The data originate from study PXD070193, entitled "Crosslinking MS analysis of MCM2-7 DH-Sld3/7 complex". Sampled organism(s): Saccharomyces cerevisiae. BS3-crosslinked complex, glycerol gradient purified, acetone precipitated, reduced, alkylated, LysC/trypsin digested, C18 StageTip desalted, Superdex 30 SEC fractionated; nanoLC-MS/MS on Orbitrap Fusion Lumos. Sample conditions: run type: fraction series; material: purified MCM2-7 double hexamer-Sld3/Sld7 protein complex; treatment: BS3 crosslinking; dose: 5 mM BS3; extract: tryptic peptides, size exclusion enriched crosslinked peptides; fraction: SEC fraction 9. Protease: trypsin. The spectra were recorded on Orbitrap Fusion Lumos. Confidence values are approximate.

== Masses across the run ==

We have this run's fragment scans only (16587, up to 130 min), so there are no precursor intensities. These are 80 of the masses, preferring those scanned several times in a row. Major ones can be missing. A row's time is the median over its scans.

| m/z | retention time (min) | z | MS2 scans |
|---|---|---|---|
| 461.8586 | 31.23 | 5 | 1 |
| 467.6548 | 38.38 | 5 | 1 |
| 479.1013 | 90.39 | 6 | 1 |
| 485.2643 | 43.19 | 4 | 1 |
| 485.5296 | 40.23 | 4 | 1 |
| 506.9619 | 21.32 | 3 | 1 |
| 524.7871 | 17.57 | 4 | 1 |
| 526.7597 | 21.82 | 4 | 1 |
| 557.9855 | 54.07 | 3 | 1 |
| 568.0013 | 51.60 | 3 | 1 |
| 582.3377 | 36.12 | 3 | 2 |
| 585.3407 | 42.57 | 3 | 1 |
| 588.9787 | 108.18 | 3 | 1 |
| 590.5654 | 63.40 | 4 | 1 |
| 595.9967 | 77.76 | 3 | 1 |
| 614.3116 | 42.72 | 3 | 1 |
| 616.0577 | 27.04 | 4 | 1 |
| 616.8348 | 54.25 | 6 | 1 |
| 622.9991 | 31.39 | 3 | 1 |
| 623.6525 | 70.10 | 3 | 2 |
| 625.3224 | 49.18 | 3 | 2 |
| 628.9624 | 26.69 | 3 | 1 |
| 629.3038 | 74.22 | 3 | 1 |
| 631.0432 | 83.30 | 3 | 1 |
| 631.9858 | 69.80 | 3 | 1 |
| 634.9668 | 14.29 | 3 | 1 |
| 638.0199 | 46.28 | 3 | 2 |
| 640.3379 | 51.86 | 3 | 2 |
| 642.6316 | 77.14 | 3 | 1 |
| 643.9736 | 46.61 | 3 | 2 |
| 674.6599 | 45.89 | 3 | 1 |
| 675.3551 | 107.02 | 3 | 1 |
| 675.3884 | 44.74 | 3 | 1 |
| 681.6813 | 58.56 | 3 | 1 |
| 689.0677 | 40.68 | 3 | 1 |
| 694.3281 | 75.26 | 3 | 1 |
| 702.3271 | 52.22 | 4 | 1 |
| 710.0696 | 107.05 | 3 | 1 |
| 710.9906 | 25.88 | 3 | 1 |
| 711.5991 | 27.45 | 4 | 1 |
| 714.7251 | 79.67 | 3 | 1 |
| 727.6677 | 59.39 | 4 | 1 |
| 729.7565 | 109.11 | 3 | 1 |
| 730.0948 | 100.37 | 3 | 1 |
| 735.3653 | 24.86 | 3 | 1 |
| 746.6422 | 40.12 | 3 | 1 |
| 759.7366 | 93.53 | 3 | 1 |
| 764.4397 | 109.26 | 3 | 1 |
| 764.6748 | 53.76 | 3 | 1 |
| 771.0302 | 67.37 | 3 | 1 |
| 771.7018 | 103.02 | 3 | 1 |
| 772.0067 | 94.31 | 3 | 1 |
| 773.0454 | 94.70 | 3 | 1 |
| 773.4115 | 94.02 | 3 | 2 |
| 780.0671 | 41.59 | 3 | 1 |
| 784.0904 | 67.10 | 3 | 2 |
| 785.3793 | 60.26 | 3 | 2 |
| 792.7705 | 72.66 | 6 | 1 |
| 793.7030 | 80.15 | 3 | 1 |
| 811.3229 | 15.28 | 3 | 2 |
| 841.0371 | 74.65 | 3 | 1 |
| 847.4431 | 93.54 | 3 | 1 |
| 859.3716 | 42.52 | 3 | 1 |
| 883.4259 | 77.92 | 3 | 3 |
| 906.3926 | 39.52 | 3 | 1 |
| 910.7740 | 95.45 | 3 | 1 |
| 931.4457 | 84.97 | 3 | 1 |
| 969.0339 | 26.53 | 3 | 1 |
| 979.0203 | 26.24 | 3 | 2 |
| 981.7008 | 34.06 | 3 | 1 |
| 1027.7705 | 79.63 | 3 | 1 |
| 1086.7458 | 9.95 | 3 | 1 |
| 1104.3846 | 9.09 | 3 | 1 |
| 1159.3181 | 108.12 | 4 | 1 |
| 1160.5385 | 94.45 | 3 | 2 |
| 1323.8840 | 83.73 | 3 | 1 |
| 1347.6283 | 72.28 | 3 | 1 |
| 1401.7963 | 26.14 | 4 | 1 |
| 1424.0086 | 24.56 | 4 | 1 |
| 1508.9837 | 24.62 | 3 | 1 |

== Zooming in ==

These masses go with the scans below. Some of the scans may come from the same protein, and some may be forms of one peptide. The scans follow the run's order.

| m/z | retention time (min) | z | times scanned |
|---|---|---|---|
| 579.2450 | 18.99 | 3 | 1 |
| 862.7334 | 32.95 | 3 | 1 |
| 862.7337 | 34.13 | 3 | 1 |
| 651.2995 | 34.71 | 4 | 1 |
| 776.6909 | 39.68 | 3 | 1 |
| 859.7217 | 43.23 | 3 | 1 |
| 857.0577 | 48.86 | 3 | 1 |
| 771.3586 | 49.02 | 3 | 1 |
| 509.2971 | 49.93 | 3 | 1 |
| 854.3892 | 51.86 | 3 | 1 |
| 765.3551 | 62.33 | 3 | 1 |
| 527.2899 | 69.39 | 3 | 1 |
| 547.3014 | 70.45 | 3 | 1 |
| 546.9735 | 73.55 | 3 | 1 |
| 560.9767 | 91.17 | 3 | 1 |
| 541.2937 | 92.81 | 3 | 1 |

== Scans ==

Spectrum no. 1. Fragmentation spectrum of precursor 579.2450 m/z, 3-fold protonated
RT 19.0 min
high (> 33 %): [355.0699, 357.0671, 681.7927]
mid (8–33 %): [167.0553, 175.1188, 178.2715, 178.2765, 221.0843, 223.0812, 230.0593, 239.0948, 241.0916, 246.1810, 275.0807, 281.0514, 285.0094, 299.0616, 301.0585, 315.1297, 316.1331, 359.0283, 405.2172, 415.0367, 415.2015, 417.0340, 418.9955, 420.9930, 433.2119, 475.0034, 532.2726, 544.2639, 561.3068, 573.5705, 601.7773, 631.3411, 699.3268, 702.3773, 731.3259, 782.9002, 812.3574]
Top hit: C[Carbamidomethyl]NVC[Carbamidomethyl]DHTM[Oxidation]AVEIDR
Confidence: confident
Protein: DNA replication licensing factor MCM4 (MCM4, P30665)
Ion assignments: 175.1188 y1 | 275.0807 b2 | 532.2726 y4 | 544.2639 y9++ | 573.5705 precursor-NH3+++ | 601.7773 y10++ | 631.3411 y5 | 681.7927 y11++ | 699.3268 y12-CH4SO++ | 702.3773 y6 | 731.3259 y12++

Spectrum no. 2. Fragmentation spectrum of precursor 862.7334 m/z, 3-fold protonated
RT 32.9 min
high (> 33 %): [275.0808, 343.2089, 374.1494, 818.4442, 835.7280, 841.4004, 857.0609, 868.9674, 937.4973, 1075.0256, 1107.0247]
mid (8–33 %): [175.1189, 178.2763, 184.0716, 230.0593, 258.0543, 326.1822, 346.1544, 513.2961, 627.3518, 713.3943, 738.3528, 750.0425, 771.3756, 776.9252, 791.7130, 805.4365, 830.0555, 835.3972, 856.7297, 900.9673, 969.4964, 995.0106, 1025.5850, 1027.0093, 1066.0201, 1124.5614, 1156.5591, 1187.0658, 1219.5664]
Against scan 1, this peptide measures about 850.47 Da heavier. The peaks in common include that scan's b2 and y1. Moved by the same mass, divided by the ion's charge: scan 1's y9++ to 969.4964 (y17++ here), y10++ to 1027.0093 (y18++ here), y11++ to 1107.0247 (y19++ here), y12++ to 1156.5591 (y20++ here).
Top hit: C[Carbamidomethyl]NVC[Carbamidomethyl]DHTM[Oxidation]AVEIDRGVIQEPAR
Confidence: confident
Protein: DNA replication licensing factor MCM4 (MCM4, P30665)
Ion assignments: 175.1189 y1 | 258.0543 b2-NH3 | 275.0808 b2 | 326.1822 y3-NH3 | 343.2089 y3 | 346.1544 a3 | 374.1494 b3 | 513.2961 y9++ | 627.3518 y11++ | 713.3943 y6 | 738.3528 y19+++ | 771.3756 y20+++ | 776.9252 y14++ | 841.4004 precursor-CH4SO+++ | 856.7297 precursor-H2O+++ | 857.0609 precursor-NH3+++ | 868.9674 y16-CH4SO++ | 900.9673 y16++ | 937.4973 y17-CH4SO++ | 969.4964 y17++ | 995.0106 y18-CH4SO++ | 1025.5850 y9 | 1027.0093 y18++ | 1075.0256 y19-CH4SO++ | 1107.0247 y19++ | 1124.5614 y20-CH4SO++ | 1156.5591 y20++

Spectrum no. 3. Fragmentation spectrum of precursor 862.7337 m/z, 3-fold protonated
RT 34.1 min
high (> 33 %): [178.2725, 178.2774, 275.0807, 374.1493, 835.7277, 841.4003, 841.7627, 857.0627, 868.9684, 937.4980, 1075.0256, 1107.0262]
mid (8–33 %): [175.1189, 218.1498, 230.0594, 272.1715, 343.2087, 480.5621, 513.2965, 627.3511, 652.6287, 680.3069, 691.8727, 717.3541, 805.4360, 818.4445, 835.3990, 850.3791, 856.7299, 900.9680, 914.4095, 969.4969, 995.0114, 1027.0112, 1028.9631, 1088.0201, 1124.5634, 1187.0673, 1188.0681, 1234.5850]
The same precursor as scan 2. Shared peaks include scan 2's y1, y3, y9++, y11++, y16++, y17++, y18++ and y19++.
Top hit: C[Carbamidomethyl]NVC[Carbamidomethyl]DHTM[Oxidation]AVEIDRGVIQEPAR
Confidence: fairly confident
Protein: DNA replication licensing factor MCM4 (MCM4, P30665)
Ion assignments: 175.1189 y1 | 275.0807 b2 | 343.2087 y3 | 374.1493 b3 | 513.2965 y9++ | 627.3511 y11++ | 691.8727 y12++ | 841.4003 precursor-CH4SO+++ | 856.7299 precursor-H2O+++ | 857.0627 precursor-NH3+++ | 868.9684 y16-CH4SO++ | 900.9680 y16++ | 937.4980 y17-CH4SO++ | 969.4969 y17++ | 995.0114 y18-CH4SO++ | 1027.0112 y18++ | 1075.0256 y19-CH4SO++ | 1107.0262 y19++

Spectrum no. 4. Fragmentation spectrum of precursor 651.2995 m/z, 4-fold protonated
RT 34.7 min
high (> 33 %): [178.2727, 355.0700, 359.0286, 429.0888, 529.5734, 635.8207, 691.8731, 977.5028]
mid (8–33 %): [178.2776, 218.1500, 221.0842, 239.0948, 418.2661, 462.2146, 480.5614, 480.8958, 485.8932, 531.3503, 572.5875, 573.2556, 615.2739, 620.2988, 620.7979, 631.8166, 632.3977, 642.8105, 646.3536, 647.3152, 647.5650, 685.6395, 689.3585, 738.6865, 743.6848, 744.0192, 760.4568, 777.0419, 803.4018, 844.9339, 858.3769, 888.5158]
Top hit: no reliable match

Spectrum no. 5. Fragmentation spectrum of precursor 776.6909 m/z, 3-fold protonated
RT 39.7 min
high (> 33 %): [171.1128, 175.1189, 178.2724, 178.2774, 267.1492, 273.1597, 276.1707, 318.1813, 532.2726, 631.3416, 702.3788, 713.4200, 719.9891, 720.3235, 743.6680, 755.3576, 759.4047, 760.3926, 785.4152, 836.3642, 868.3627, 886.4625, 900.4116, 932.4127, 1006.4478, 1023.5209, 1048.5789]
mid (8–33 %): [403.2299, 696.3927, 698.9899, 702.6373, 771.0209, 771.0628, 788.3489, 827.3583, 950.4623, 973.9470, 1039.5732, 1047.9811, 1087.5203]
Against scan 1, the neutral mass is about 592.34 Da heavier. Shared peaks include scan 1's y1, y4, y5 and y6.
Top hit: VAFFKC[Carbamidomethyl]NVC[Carbamidomethyl]DHTM[Oxidation]AVEIDR
Confidence: confident
Protein: DNA replication licensing factor MCM4 (MCM4, P30665)
Ion assignments: 171.1128 b2 | 175.1189 y1 | 318.1813 b3 | 403.2299 y3 | 532.2726 y4 | 631.3416 y5 | 702.3788 y6 | 719.9891 y17+++ | 720.3235 y17+++ isotope | 743.6680 y18+++ | 755.3576 precursor-CH4SO+++ | 771.0209 precursor-NH3+++ | 785.4152 y7-CH4SO | 788.3489 y13++ | 836.3642 y14-CH4SO++ | 868.3627 y14++ | 886.4625 y8-CH4SO | 900.4116 y15-CH4SO++ | 932.4127 y15++ | 950.4623 y8 | 1023.5209 y9-CH4SO | 1087.5203 y9

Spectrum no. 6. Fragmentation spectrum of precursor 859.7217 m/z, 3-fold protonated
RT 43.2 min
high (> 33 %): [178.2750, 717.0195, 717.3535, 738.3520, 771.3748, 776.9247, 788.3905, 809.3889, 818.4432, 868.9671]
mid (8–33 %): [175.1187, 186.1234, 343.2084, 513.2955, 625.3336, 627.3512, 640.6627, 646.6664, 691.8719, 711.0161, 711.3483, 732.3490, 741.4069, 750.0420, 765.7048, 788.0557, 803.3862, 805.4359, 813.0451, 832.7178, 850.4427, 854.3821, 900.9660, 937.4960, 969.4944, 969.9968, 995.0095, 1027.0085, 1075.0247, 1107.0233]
Relative to scan 2, the neutral mass is about 9.04 Da lighter. Recurring here: that scan's y11++, y14++, y16++, y17++, y18++, y19++, y19+++ and y20+++.
Top hit: C[Trioxidation]NVC[Carbamidomethyl]DHTM[Oxidation]AVEIDRGVIQEPAR
Confidence: fairly confident
Protein: DNA replication licensing factor MCM4 (MCM4, P30665)
Ion assignments: 175.1187 y1 | 343.2084 y3 | 513.2955 y9++ | 627.3512 y11++ | 691.8719 y12++ | 738.3520 y19+++ | 741.4069 y13++ | 771.3748 y20+++ | 776.9247 y14++ | 809.3889 y21+++ | 818.4432 y15-CH4SO++ | 850.4427 y15++ | 868.9671 y16-CH4SO++ | 900.9660 y16++ | 937.4960 y17-CH4SO++ | 969.4944 y17++ | 969.9968 y17++ isotope | 995.0095 y18-CH4SO++ | 1027.0085 y18++ | 1075.0247 y19-CH4SO++ | 1107.0233 y19++

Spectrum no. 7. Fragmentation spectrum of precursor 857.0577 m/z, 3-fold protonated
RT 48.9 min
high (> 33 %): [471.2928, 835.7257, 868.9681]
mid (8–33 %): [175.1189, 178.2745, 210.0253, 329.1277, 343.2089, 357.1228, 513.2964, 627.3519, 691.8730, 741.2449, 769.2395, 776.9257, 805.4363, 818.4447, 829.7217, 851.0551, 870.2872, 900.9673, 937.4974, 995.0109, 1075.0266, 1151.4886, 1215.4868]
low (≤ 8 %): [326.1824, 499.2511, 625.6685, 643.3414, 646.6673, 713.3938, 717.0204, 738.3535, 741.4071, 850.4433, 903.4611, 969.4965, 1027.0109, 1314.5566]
Against scan 2, this peptide measures about 17.03 Da lighter. The peaks in common include that scan's y6, y9++, y11++, y14++, y16++, y17++, y18++ and y19+++. Moved by the same mass: scan 2's b3 to 357.1228.
Top hit: C[Carbamidomethyl]N[Ammonia-loss]VC[Carbamidomethyl]DHTM[Oxidation]AVEIDRGVIQEPAR
Confidence: leaning
Protein: DNA replication licensing factor MCM4 (MCM4, P30665), if the peptide is right
Ion assignments: 175.1189 y1 | 326.1824 y3-NH3 | 329.1277 a3 | 343.2089 y3 | 357.1228 b3 | 513.2964 y9++ | 627.3519 y11++ | 691.8730 y12++ | 713.3938 y6 | 738.3535 y19+++ | 741.2449 a6 | 741.4071 y13++ | 769.2395 b6 | 776.9257 y14++ | 818.4447 y15-CH4SO++ | 835.7257 precursor-CH4SO+++ | 850.4433 y15++ | 851.0551 precursor-H2O+++ | 868.9681 y16-CH4SO++ | 870.2872 b7 | 900.9673 y16++ | 937.4974 y17-CH4SO++ | 969.4965 y17++ | 995.0109 y18-CH4SO++ | 1027.0109 y18++

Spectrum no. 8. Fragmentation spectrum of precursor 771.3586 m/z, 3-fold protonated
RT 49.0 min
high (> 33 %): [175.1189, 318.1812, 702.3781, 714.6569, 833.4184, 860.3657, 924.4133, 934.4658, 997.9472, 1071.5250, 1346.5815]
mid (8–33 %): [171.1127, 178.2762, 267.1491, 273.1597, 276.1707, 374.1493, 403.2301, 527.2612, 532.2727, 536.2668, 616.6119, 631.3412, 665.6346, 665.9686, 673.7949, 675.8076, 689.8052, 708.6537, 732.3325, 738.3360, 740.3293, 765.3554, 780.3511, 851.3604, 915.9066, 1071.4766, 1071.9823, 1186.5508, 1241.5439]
Compared with scan 5, this peptide measures about 16.00 Da lighter. The peaks in common include that scan's b2, b3, y1, y3, y4, y5 and y6. Moved by the same mass, divided by the ion's charge: scan 5's y8 to 934.4658, y9 to 1071.5250, y13++ to 780.3511, y14++ to 860.3657, y15++ to 924.4133.
Top hit: VAFFKC[Carbamidomethyl]NVC[Carbamidomethyl]DHTMAVEIDR
Confidence: confident
Protein: DNA replication licensing factor MCM4 (MCM4, P30665)
Ion assignments: 171.1127 b2 | 175.1189 y1 | 276.1707 FK internal | 318.1812 b3 | 374.1493 C[Carbamidomethyl]NV internal | 403.2301 y3 | 527.2612 y9-H2O++ | 532.2727 y4 | 536.2668 y9++ | 631.3412 y5 | 665.6346 y16+++ | 665.9686 y16+++ isotope | 673.7949 y11++ | 689.8052 b11++ | 702.3781 y6 | 714.6569 y17+++ | 738.3360 y18+++ | 740.3293 b12++ | 765.3554 precursor-H2O+++ | 780.3511 y13++ | 833.4184 y7 | 851.3604 y14-H2O++ | 860.3657 y14++ | 915.9066 y15-NH3++ | 924.4133 y15++ | 934.4658 y8 | 997.9472 y16++ | 1071.4766 y17++ | 1071.5250 y9 | 1071.9823 y17++ isotope | 1186.5508 y10 | 1241.5439 b10 | 1346.5815 y11

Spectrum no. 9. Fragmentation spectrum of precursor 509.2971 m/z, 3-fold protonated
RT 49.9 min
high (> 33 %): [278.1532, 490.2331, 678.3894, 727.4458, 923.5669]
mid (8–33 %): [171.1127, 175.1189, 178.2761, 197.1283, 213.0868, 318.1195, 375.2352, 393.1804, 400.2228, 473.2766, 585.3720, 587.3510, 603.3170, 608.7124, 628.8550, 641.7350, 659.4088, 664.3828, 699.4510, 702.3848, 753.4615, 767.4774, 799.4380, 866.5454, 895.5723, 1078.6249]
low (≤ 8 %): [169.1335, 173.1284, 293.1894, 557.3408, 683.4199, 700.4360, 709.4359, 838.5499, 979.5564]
Top hit: GLVLRSTPVIPDMK
Confidence: confident
Protein: DNA replication licensing factor MCM4 (MCM4, P30665)
Ion assignments: 169.1335 PV-CO internal | 171.1127 b2 | 197.1283 PV internal | 213.0868 PD internal | 278.1532 y2 | 393.1804 y3 | 400.2228 y7++ | 490.2331 y4 | 603.3170 y5 | 628.8550 y11++ | 678.3894 y12++ | 699.4510 a7 | 702.3848 y6 | 709.4359 b7-H2O | 727.4458 b7 | 799.4380 y7 | 895.5723 a9 | 923.5669 b9

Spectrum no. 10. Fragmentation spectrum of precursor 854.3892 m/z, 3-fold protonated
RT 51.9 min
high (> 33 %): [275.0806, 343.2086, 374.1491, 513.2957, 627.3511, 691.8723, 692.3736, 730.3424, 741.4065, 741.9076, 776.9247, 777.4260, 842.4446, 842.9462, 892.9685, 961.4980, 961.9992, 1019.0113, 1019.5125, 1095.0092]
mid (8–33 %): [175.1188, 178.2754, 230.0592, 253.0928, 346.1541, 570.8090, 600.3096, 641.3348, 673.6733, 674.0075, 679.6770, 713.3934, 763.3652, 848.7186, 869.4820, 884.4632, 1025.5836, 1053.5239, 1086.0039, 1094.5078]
Against scan 6, the neutral mass is about 16.00 Da lighter. Shared peaks include scan 6's y1, y3, y9++, y11++, y12++, y13++ and y14++. Shifted by that mass, divided by the ion's charge: scan 6's y15++ to 842.4446, y16++ to 892.9685, y17++ to 961.4980, y18++ to 1019.0113.
Top hit: C[Carbamidomethyl]NVC[Trioxidation]DHTMAVEIDRGVIQEPAR
Confidence: fairly confident
Protein: DNA replication licensing factor MCM4 (MCM4, P30665)
Ion assignments: 175.1188 y1 | 253.0928 DH internal | 275.0806 b2 | 343.2086 y3 | 346.1541 a3 | 374.1491 b3 | 513.2957 y9++ | 570.8090 y10++ | 600.3096 y5 | 627.3511 y11++ | 691.8723 y12++ | 692.3736 y12++ isotope | 713.3934 y6 | 741.4065 y13++ | 741.9076 y13++ isotope | 776.9247 y14++ | 777.4260 y14++ isotope | 842.4446 y15++ | 842.9462 y15++ isotope | 848.7186 precursor-NH3+++ | 869.4820 y8 | 884.4632 y16-NH3++ | 892.9685 y16++ | 961.4980 y17++ | 961.9992 y17++ isotope | 1019.0113 y18++ | 1019.5125 y18++ isotope | 1025.5836 y9 | 1086.0039 y19-NH3++ | 1094.5078 y19++ | 1095.0092 y19++ isotope

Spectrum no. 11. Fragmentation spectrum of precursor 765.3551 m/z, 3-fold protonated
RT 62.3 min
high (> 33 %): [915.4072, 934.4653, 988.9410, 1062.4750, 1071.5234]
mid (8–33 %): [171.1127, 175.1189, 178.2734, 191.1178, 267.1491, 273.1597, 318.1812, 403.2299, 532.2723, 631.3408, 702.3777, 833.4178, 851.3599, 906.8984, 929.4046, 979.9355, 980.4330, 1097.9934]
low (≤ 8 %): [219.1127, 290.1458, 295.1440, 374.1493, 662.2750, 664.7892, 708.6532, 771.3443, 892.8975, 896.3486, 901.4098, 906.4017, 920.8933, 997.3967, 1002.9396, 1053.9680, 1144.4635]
Relative to scan 8, the neutral mass is about 18.01 Da lighter. The peaks in common include that scan's y1, y3, y4, y5, y6, y7, y8 and y9. Moved by the same mass, divided by the ion's charge: scan 8's y11++ to 664.7892, y13++ to 771.3443, y14++ to 851.3599, y15++ to 915.4072, y16++ to 988.9410.
Top hit: VAFFKC[Carbamidomethyl]NVC[Carbamidomethyl]D[Dehydrated]HTMAVEIDR
Confidence: fairly confident
Protein: DNA replication licensing factor MCM4 (MCM4, P30665)
Ion assignments: 171.1127 b2 | 175.1189 y1 | 191.1178 AF-CO internal | 219.1127 AF internal | 267.1491 FF-CO internal | 290.1458 y2 | 295.1440 FF internal | 318.1812 b3 | 374.1493 C[Carbamidomethyl]NV internal | 403.2299 y3 | 532.2723 y4 | 631.3408 y5 | 664.7892 y11++ | 702.3777 y6 | 708.6532 y17+++ | 771.3443 y13++ | 833.4178 y7 | 851.3599 y14++ | 906.4017 y15-H2O++ | 906.8984 y15-NH3++ | 915.4072 y15++ | 934.4653 y8 | 979.9355 y16-H2O++ | 980.4330 y16-NH3++ | 988.9410 y16++ | 1053.9680 y17-NH3++ | 1062.4750 y17++ | 1071.5234 y9 | 1097.9934 y18++

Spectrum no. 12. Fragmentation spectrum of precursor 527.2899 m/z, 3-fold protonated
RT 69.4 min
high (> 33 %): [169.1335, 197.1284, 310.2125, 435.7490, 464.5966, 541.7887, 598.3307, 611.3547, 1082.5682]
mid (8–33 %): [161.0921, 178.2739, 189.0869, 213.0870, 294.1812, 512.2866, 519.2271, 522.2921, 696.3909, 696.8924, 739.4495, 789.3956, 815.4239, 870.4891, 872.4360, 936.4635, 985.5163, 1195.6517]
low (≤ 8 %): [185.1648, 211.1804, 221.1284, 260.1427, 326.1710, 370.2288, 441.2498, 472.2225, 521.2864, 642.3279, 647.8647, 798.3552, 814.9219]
Top hit: STPVIPDMKVAFFK
Confidence: confident
Protein: DNA replication licensing factor MCM4 (MCM4, P30665)
Ion assignments: 161.0921 a2 | 169.1335 PV-CO internal | 189.0869 b2 | 197.1284 PV internal | 213.0870 PD internal | 221.1284 y3++ | 260.1427 MK internal | 294.1812 y2 | 310.2125 PVI internal | 326.1710 IPD internal | 370.2288 y6++ | 435.7490 y7++ | 441.2498 y3 | 464.5966 y12+++ | 472.2225 PDMK internal | 512.2866 y4 | 521.2864 precursor-H2O+++ | 522.2921 PVIPD internal | 541.7887 y9++ | 598.3307 y10++ | 611.3547 y5 | 642.3279 PDMKVA internal | 647.8647 y11++ | 696.3909 y12++ | 696.8924 y12++ isotope | 739.4495 y6 | 870.4891 y7 | 985.5163 y8 | 1082.5682 y9 | 1195.6517 y10

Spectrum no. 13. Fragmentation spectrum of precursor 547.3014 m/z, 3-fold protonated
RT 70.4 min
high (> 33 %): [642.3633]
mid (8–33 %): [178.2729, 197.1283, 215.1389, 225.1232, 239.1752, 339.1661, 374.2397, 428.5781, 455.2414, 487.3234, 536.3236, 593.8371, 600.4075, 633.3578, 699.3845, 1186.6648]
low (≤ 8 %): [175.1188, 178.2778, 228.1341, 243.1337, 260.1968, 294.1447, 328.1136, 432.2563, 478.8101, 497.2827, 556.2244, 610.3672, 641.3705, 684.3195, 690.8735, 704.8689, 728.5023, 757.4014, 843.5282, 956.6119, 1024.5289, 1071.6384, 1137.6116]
Top hit: ELNPN[Deamidated]DIDKLINLK
Confidence: confident
Protein: DNA replication licensing factor MCM4 (MCM4, P30665)
Ion assignments: 215.1389 a2 | 225.1232 b2-H2O | 228.1341 LN internal | 243.1337 b2 | 260.1968 y2 | 328.1136 PN[Deamidated]D internal | 339.1661 b3-H2O | 374.2397 y3 | 428.5781 y11+++ | 478.8101 y8++ | 487.3234 y4 | 536.3236 y9++ | 556.2244 PN[Deamidated]DID internal | 593.8371 y10++ | 600.4075 y5 | 633.3578 y11-H2O++ | 642.3633 y11++ | 684.3195 PN[Deamidated]DIDK internal | 690.8735 y12-NH3++ | 699.3845 y12++ | 728.5023 y6 | 843.5282 y7 | 956.6119 y8 | 1071.6384 y9 | 1186.6648 y10

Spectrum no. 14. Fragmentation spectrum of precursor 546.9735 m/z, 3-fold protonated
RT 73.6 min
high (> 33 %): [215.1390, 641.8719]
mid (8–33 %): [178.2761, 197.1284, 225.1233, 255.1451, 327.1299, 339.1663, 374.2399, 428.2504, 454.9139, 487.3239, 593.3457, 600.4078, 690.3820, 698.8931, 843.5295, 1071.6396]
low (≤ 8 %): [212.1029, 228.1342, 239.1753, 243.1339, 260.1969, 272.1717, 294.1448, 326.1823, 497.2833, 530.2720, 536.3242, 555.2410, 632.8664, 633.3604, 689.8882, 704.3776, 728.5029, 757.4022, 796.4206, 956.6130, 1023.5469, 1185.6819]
Against scan 13, the neutral mass is about 0.98 Da lighter. The peaks in common include that scan's y3, y4, y5, y6, y7, y8, y9 and y9++. Moved by the same mass, divided by the ion's charge: scan 13's y10 to 1185.6819, y10++ to 593.3457, y11++ to 641.8719, y11+++ to 428.2504, y12++ to 698.8931.
Top hit: ELNPNDIDKLINLK
Confidence: confident
Protein: DNA replication licensing factor MCM4 (MCM4, P30665)
Ion assignments: 212.1029 NP internal | 215.1390 a2 | 225.1233 b2-H2O | 228.1342 LN internal | 243.1339 b2 | 260.1969 y2 | 327.1299 PND internal | 339.1663 b3-H2O | 374.2399 y3 | 428.2504 y11+++ | 487.3239 y4 | 536.3242 y9++ | 555.2410 PNDID internal | 593.3457 y10++ | 600.4078 y5 | 632.8664 y11-H2O++ | 633.3604 y11-NH3++ | 641.8719 y11++ | 689.8882 y12-H2O++ | 690.3820 y12-NH3++ | 698.8931 y12++ | 728.5029 y6 | 843.5295 y7 | 956.6130 y8 | 1071.6396 y9 | 1185.6819 y10

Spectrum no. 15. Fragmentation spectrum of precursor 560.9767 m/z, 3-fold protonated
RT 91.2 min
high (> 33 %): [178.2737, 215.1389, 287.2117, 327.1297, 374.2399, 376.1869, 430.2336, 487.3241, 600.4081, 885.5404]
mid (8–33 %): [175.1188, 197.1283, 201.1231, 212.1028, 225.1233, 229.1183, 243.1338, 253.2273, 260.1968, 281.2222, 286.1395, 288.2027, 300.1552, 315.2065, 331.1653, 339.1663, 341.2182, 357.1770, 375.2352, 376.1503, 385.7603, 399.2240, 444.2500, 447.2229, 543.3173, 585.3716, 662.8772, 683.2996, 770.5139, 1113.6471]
Against scan 14, this peptide measures about 42.01 Da heavier. The peaks in common include scan 14's b2, y2, y3, y4 and y5. Shifted by that mass, divided by the ion's charge: scan 14's y6 to 770.5139, y7 to 885.5404, y9 to 1113.6471, y11++ to 662.8772.
Top hit: ELNPNDIDK[Acetyl]LINLK
Confidence: fairly confident
Protein: DNA replication licensing factor MCM4 (MCM4, P30665)
Ion assignments: 201.1231 DI-CO internal | 212.1028 NP internal | 215.1389 a2 | 225.1233 b2-H2O | 229.1183 DI internal | 243.1338 b2 | 260.1968 y2 | 286.1395 DK[Acetyl] internal | 327.1297 PND internal | 339.1663 b3-H2O | 341.2182 LIN internal | 357.1770 b3 | 374.2399 y3 | 385.7603 y6++ | 399.2240 IDK[Acetyl] internal | 487.3241 y4 | 600.4081 y5 | 662.8772 y11++ | 683.2996 b6 | 770.5139 y6 | 885.5404 y7 | 1113.6471 y9

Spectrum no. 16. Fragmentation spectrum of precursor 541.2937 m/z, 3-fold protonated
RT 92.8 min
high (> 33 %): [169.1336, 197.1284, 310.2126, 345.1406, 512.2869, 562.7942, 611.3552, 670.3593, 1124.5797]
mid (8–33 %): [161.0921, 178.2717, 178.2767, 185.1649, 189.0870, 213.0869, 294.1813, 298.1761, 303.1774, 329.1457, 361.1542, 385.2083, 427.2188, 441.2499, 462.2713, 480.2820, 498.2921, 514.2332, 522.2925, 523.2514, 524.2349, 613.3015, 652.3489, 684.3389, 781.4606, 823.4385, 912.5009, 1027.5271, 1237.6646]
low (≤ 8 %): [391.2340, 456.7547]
Compared with scan 12, the neutral mass is about 42.01 Da heavier. Shared peaks include scan 12's b2, y2, y3, y4 and y5. Shifted by that mass, divided by the ion's charge: scan 12's y6 to 781.4606, y6++ to 391.2340, y7 to 912.5009, y7++ to 456.7547, y8 to 1027.5271.
Top hit: STPVIPDMK[Acetyl]VAFFK
Confidence: fairly confident
Protein: DNA replication licensing factor MCM4 (MCM4, P30665)
Ion assignments: 161.0921 a2 | 169.1336 PV-CO internal | 189.0870 b2 | 197.1284 PV internal | 213.0869 PD internal | 294.1813 y2 | 298.1761 TPV internal | 310.2126 PVI internal | 385.2083 b4 | 391.2340 y6++ | 441.2499 y3 | 456.7547 y7++ | 480.2820 b5-H2O | 498.2921 b5 | 512.2869 y4 | 514.2332 PDMK[Acetyl] internal | 522.2925 PVIPD internal | 562.7942 y9++ | 611.3552 y5 | 613.3015 PDMK[Acetyl]V internal | 684.3389 PDMK[Acetyl]VA internal | 781.4606 y6 | 912.5009 y7 | 1027.5271 y8 | 1124.5797 y9 | 1237.6646 y10

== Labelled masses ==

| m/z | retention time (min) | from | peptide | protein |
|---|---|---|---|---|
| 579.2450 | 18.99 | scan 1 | C[Carbamidomethyl]NVC[Carbamidomethyl]DHTM[Oxidation]AVEIDR | MCM4 |
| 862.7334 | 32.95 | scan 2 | C[Carbamidomethyl]NVC[Carbamidomethyl]DHTM[Oxidation]AVEIDRGVIQEPAR | MCM4 |
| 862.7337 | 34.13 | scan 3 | C[Carbamidomethyl]NVC[Carbamidomethyl]DHTM[Oxidation]AVEIDRGVIQEPAR | MCM4 |
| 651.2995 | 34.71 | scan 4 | unassigned | - |
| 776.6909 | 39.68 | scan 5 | VAFFKC[Carbamidomethyl]NVC[Carbamidomethyl]DHTM[Oxidation]AVEIDR | MCM4 |
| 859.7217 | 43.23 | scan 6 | C[Trioxidation]NVC[Carbamidomethyl]DHTM[Oxidation]AVEIDRGVIQEPAR | MCM4 |
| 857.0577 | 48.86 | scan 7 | C[Carbamidomethyl]N[Ammonia-loss]VC[Carbamidomethyl]DHTM[Oxidation]AVEIDRGVIQEPAR (uncertain) | MCM4, if the peptide is right |
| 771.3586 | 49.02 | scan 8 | VAFFKC[Carbamidomethyl]NVC[Carbamidomethyl]DHTMAVEIDR | MCM4 |
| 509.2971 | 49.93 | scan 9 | GLVLRSTPVIPDMK | MCM4 |
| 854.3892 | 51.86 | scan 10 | C[Carbamidomethyl]NVC[Trioxidation]DHTMAVEIDRGVIQEPAR | MCM4 |
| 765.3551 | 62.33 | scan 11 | VAFFKC[Carbamidomethyl]NVC[Carbamidomethyl]D[Dehydrated]HTMAVEIDR | MCM4 |
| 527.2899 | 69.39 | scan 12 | STPVIPDMKVAFFK | MCM4 |
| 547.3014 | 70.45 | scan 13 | ELNPN[Deamidated]DIDKLINLK | MCM4 |
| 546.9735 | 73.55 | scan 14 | ELNPNDIDKLINLK | MCM4 |
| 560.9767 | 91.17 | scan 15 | ELNPNDIDK[Acetyl]LINLK | MCM4 |
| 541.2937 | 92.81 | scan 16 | STPVIPDMK[Acetyl]VAFFK | MCM4 |

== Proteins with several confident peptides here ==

- Scans 1, 2, 3, 5, 6, 8, 9, 10, 11, 12, 13, 14, 15 and 16: 6 peptides of DNA replication licensing factor MCM4 (MCM4, P30665). These scans cover residues 316-370 of its 933 residues. Scan 7 may belong here too.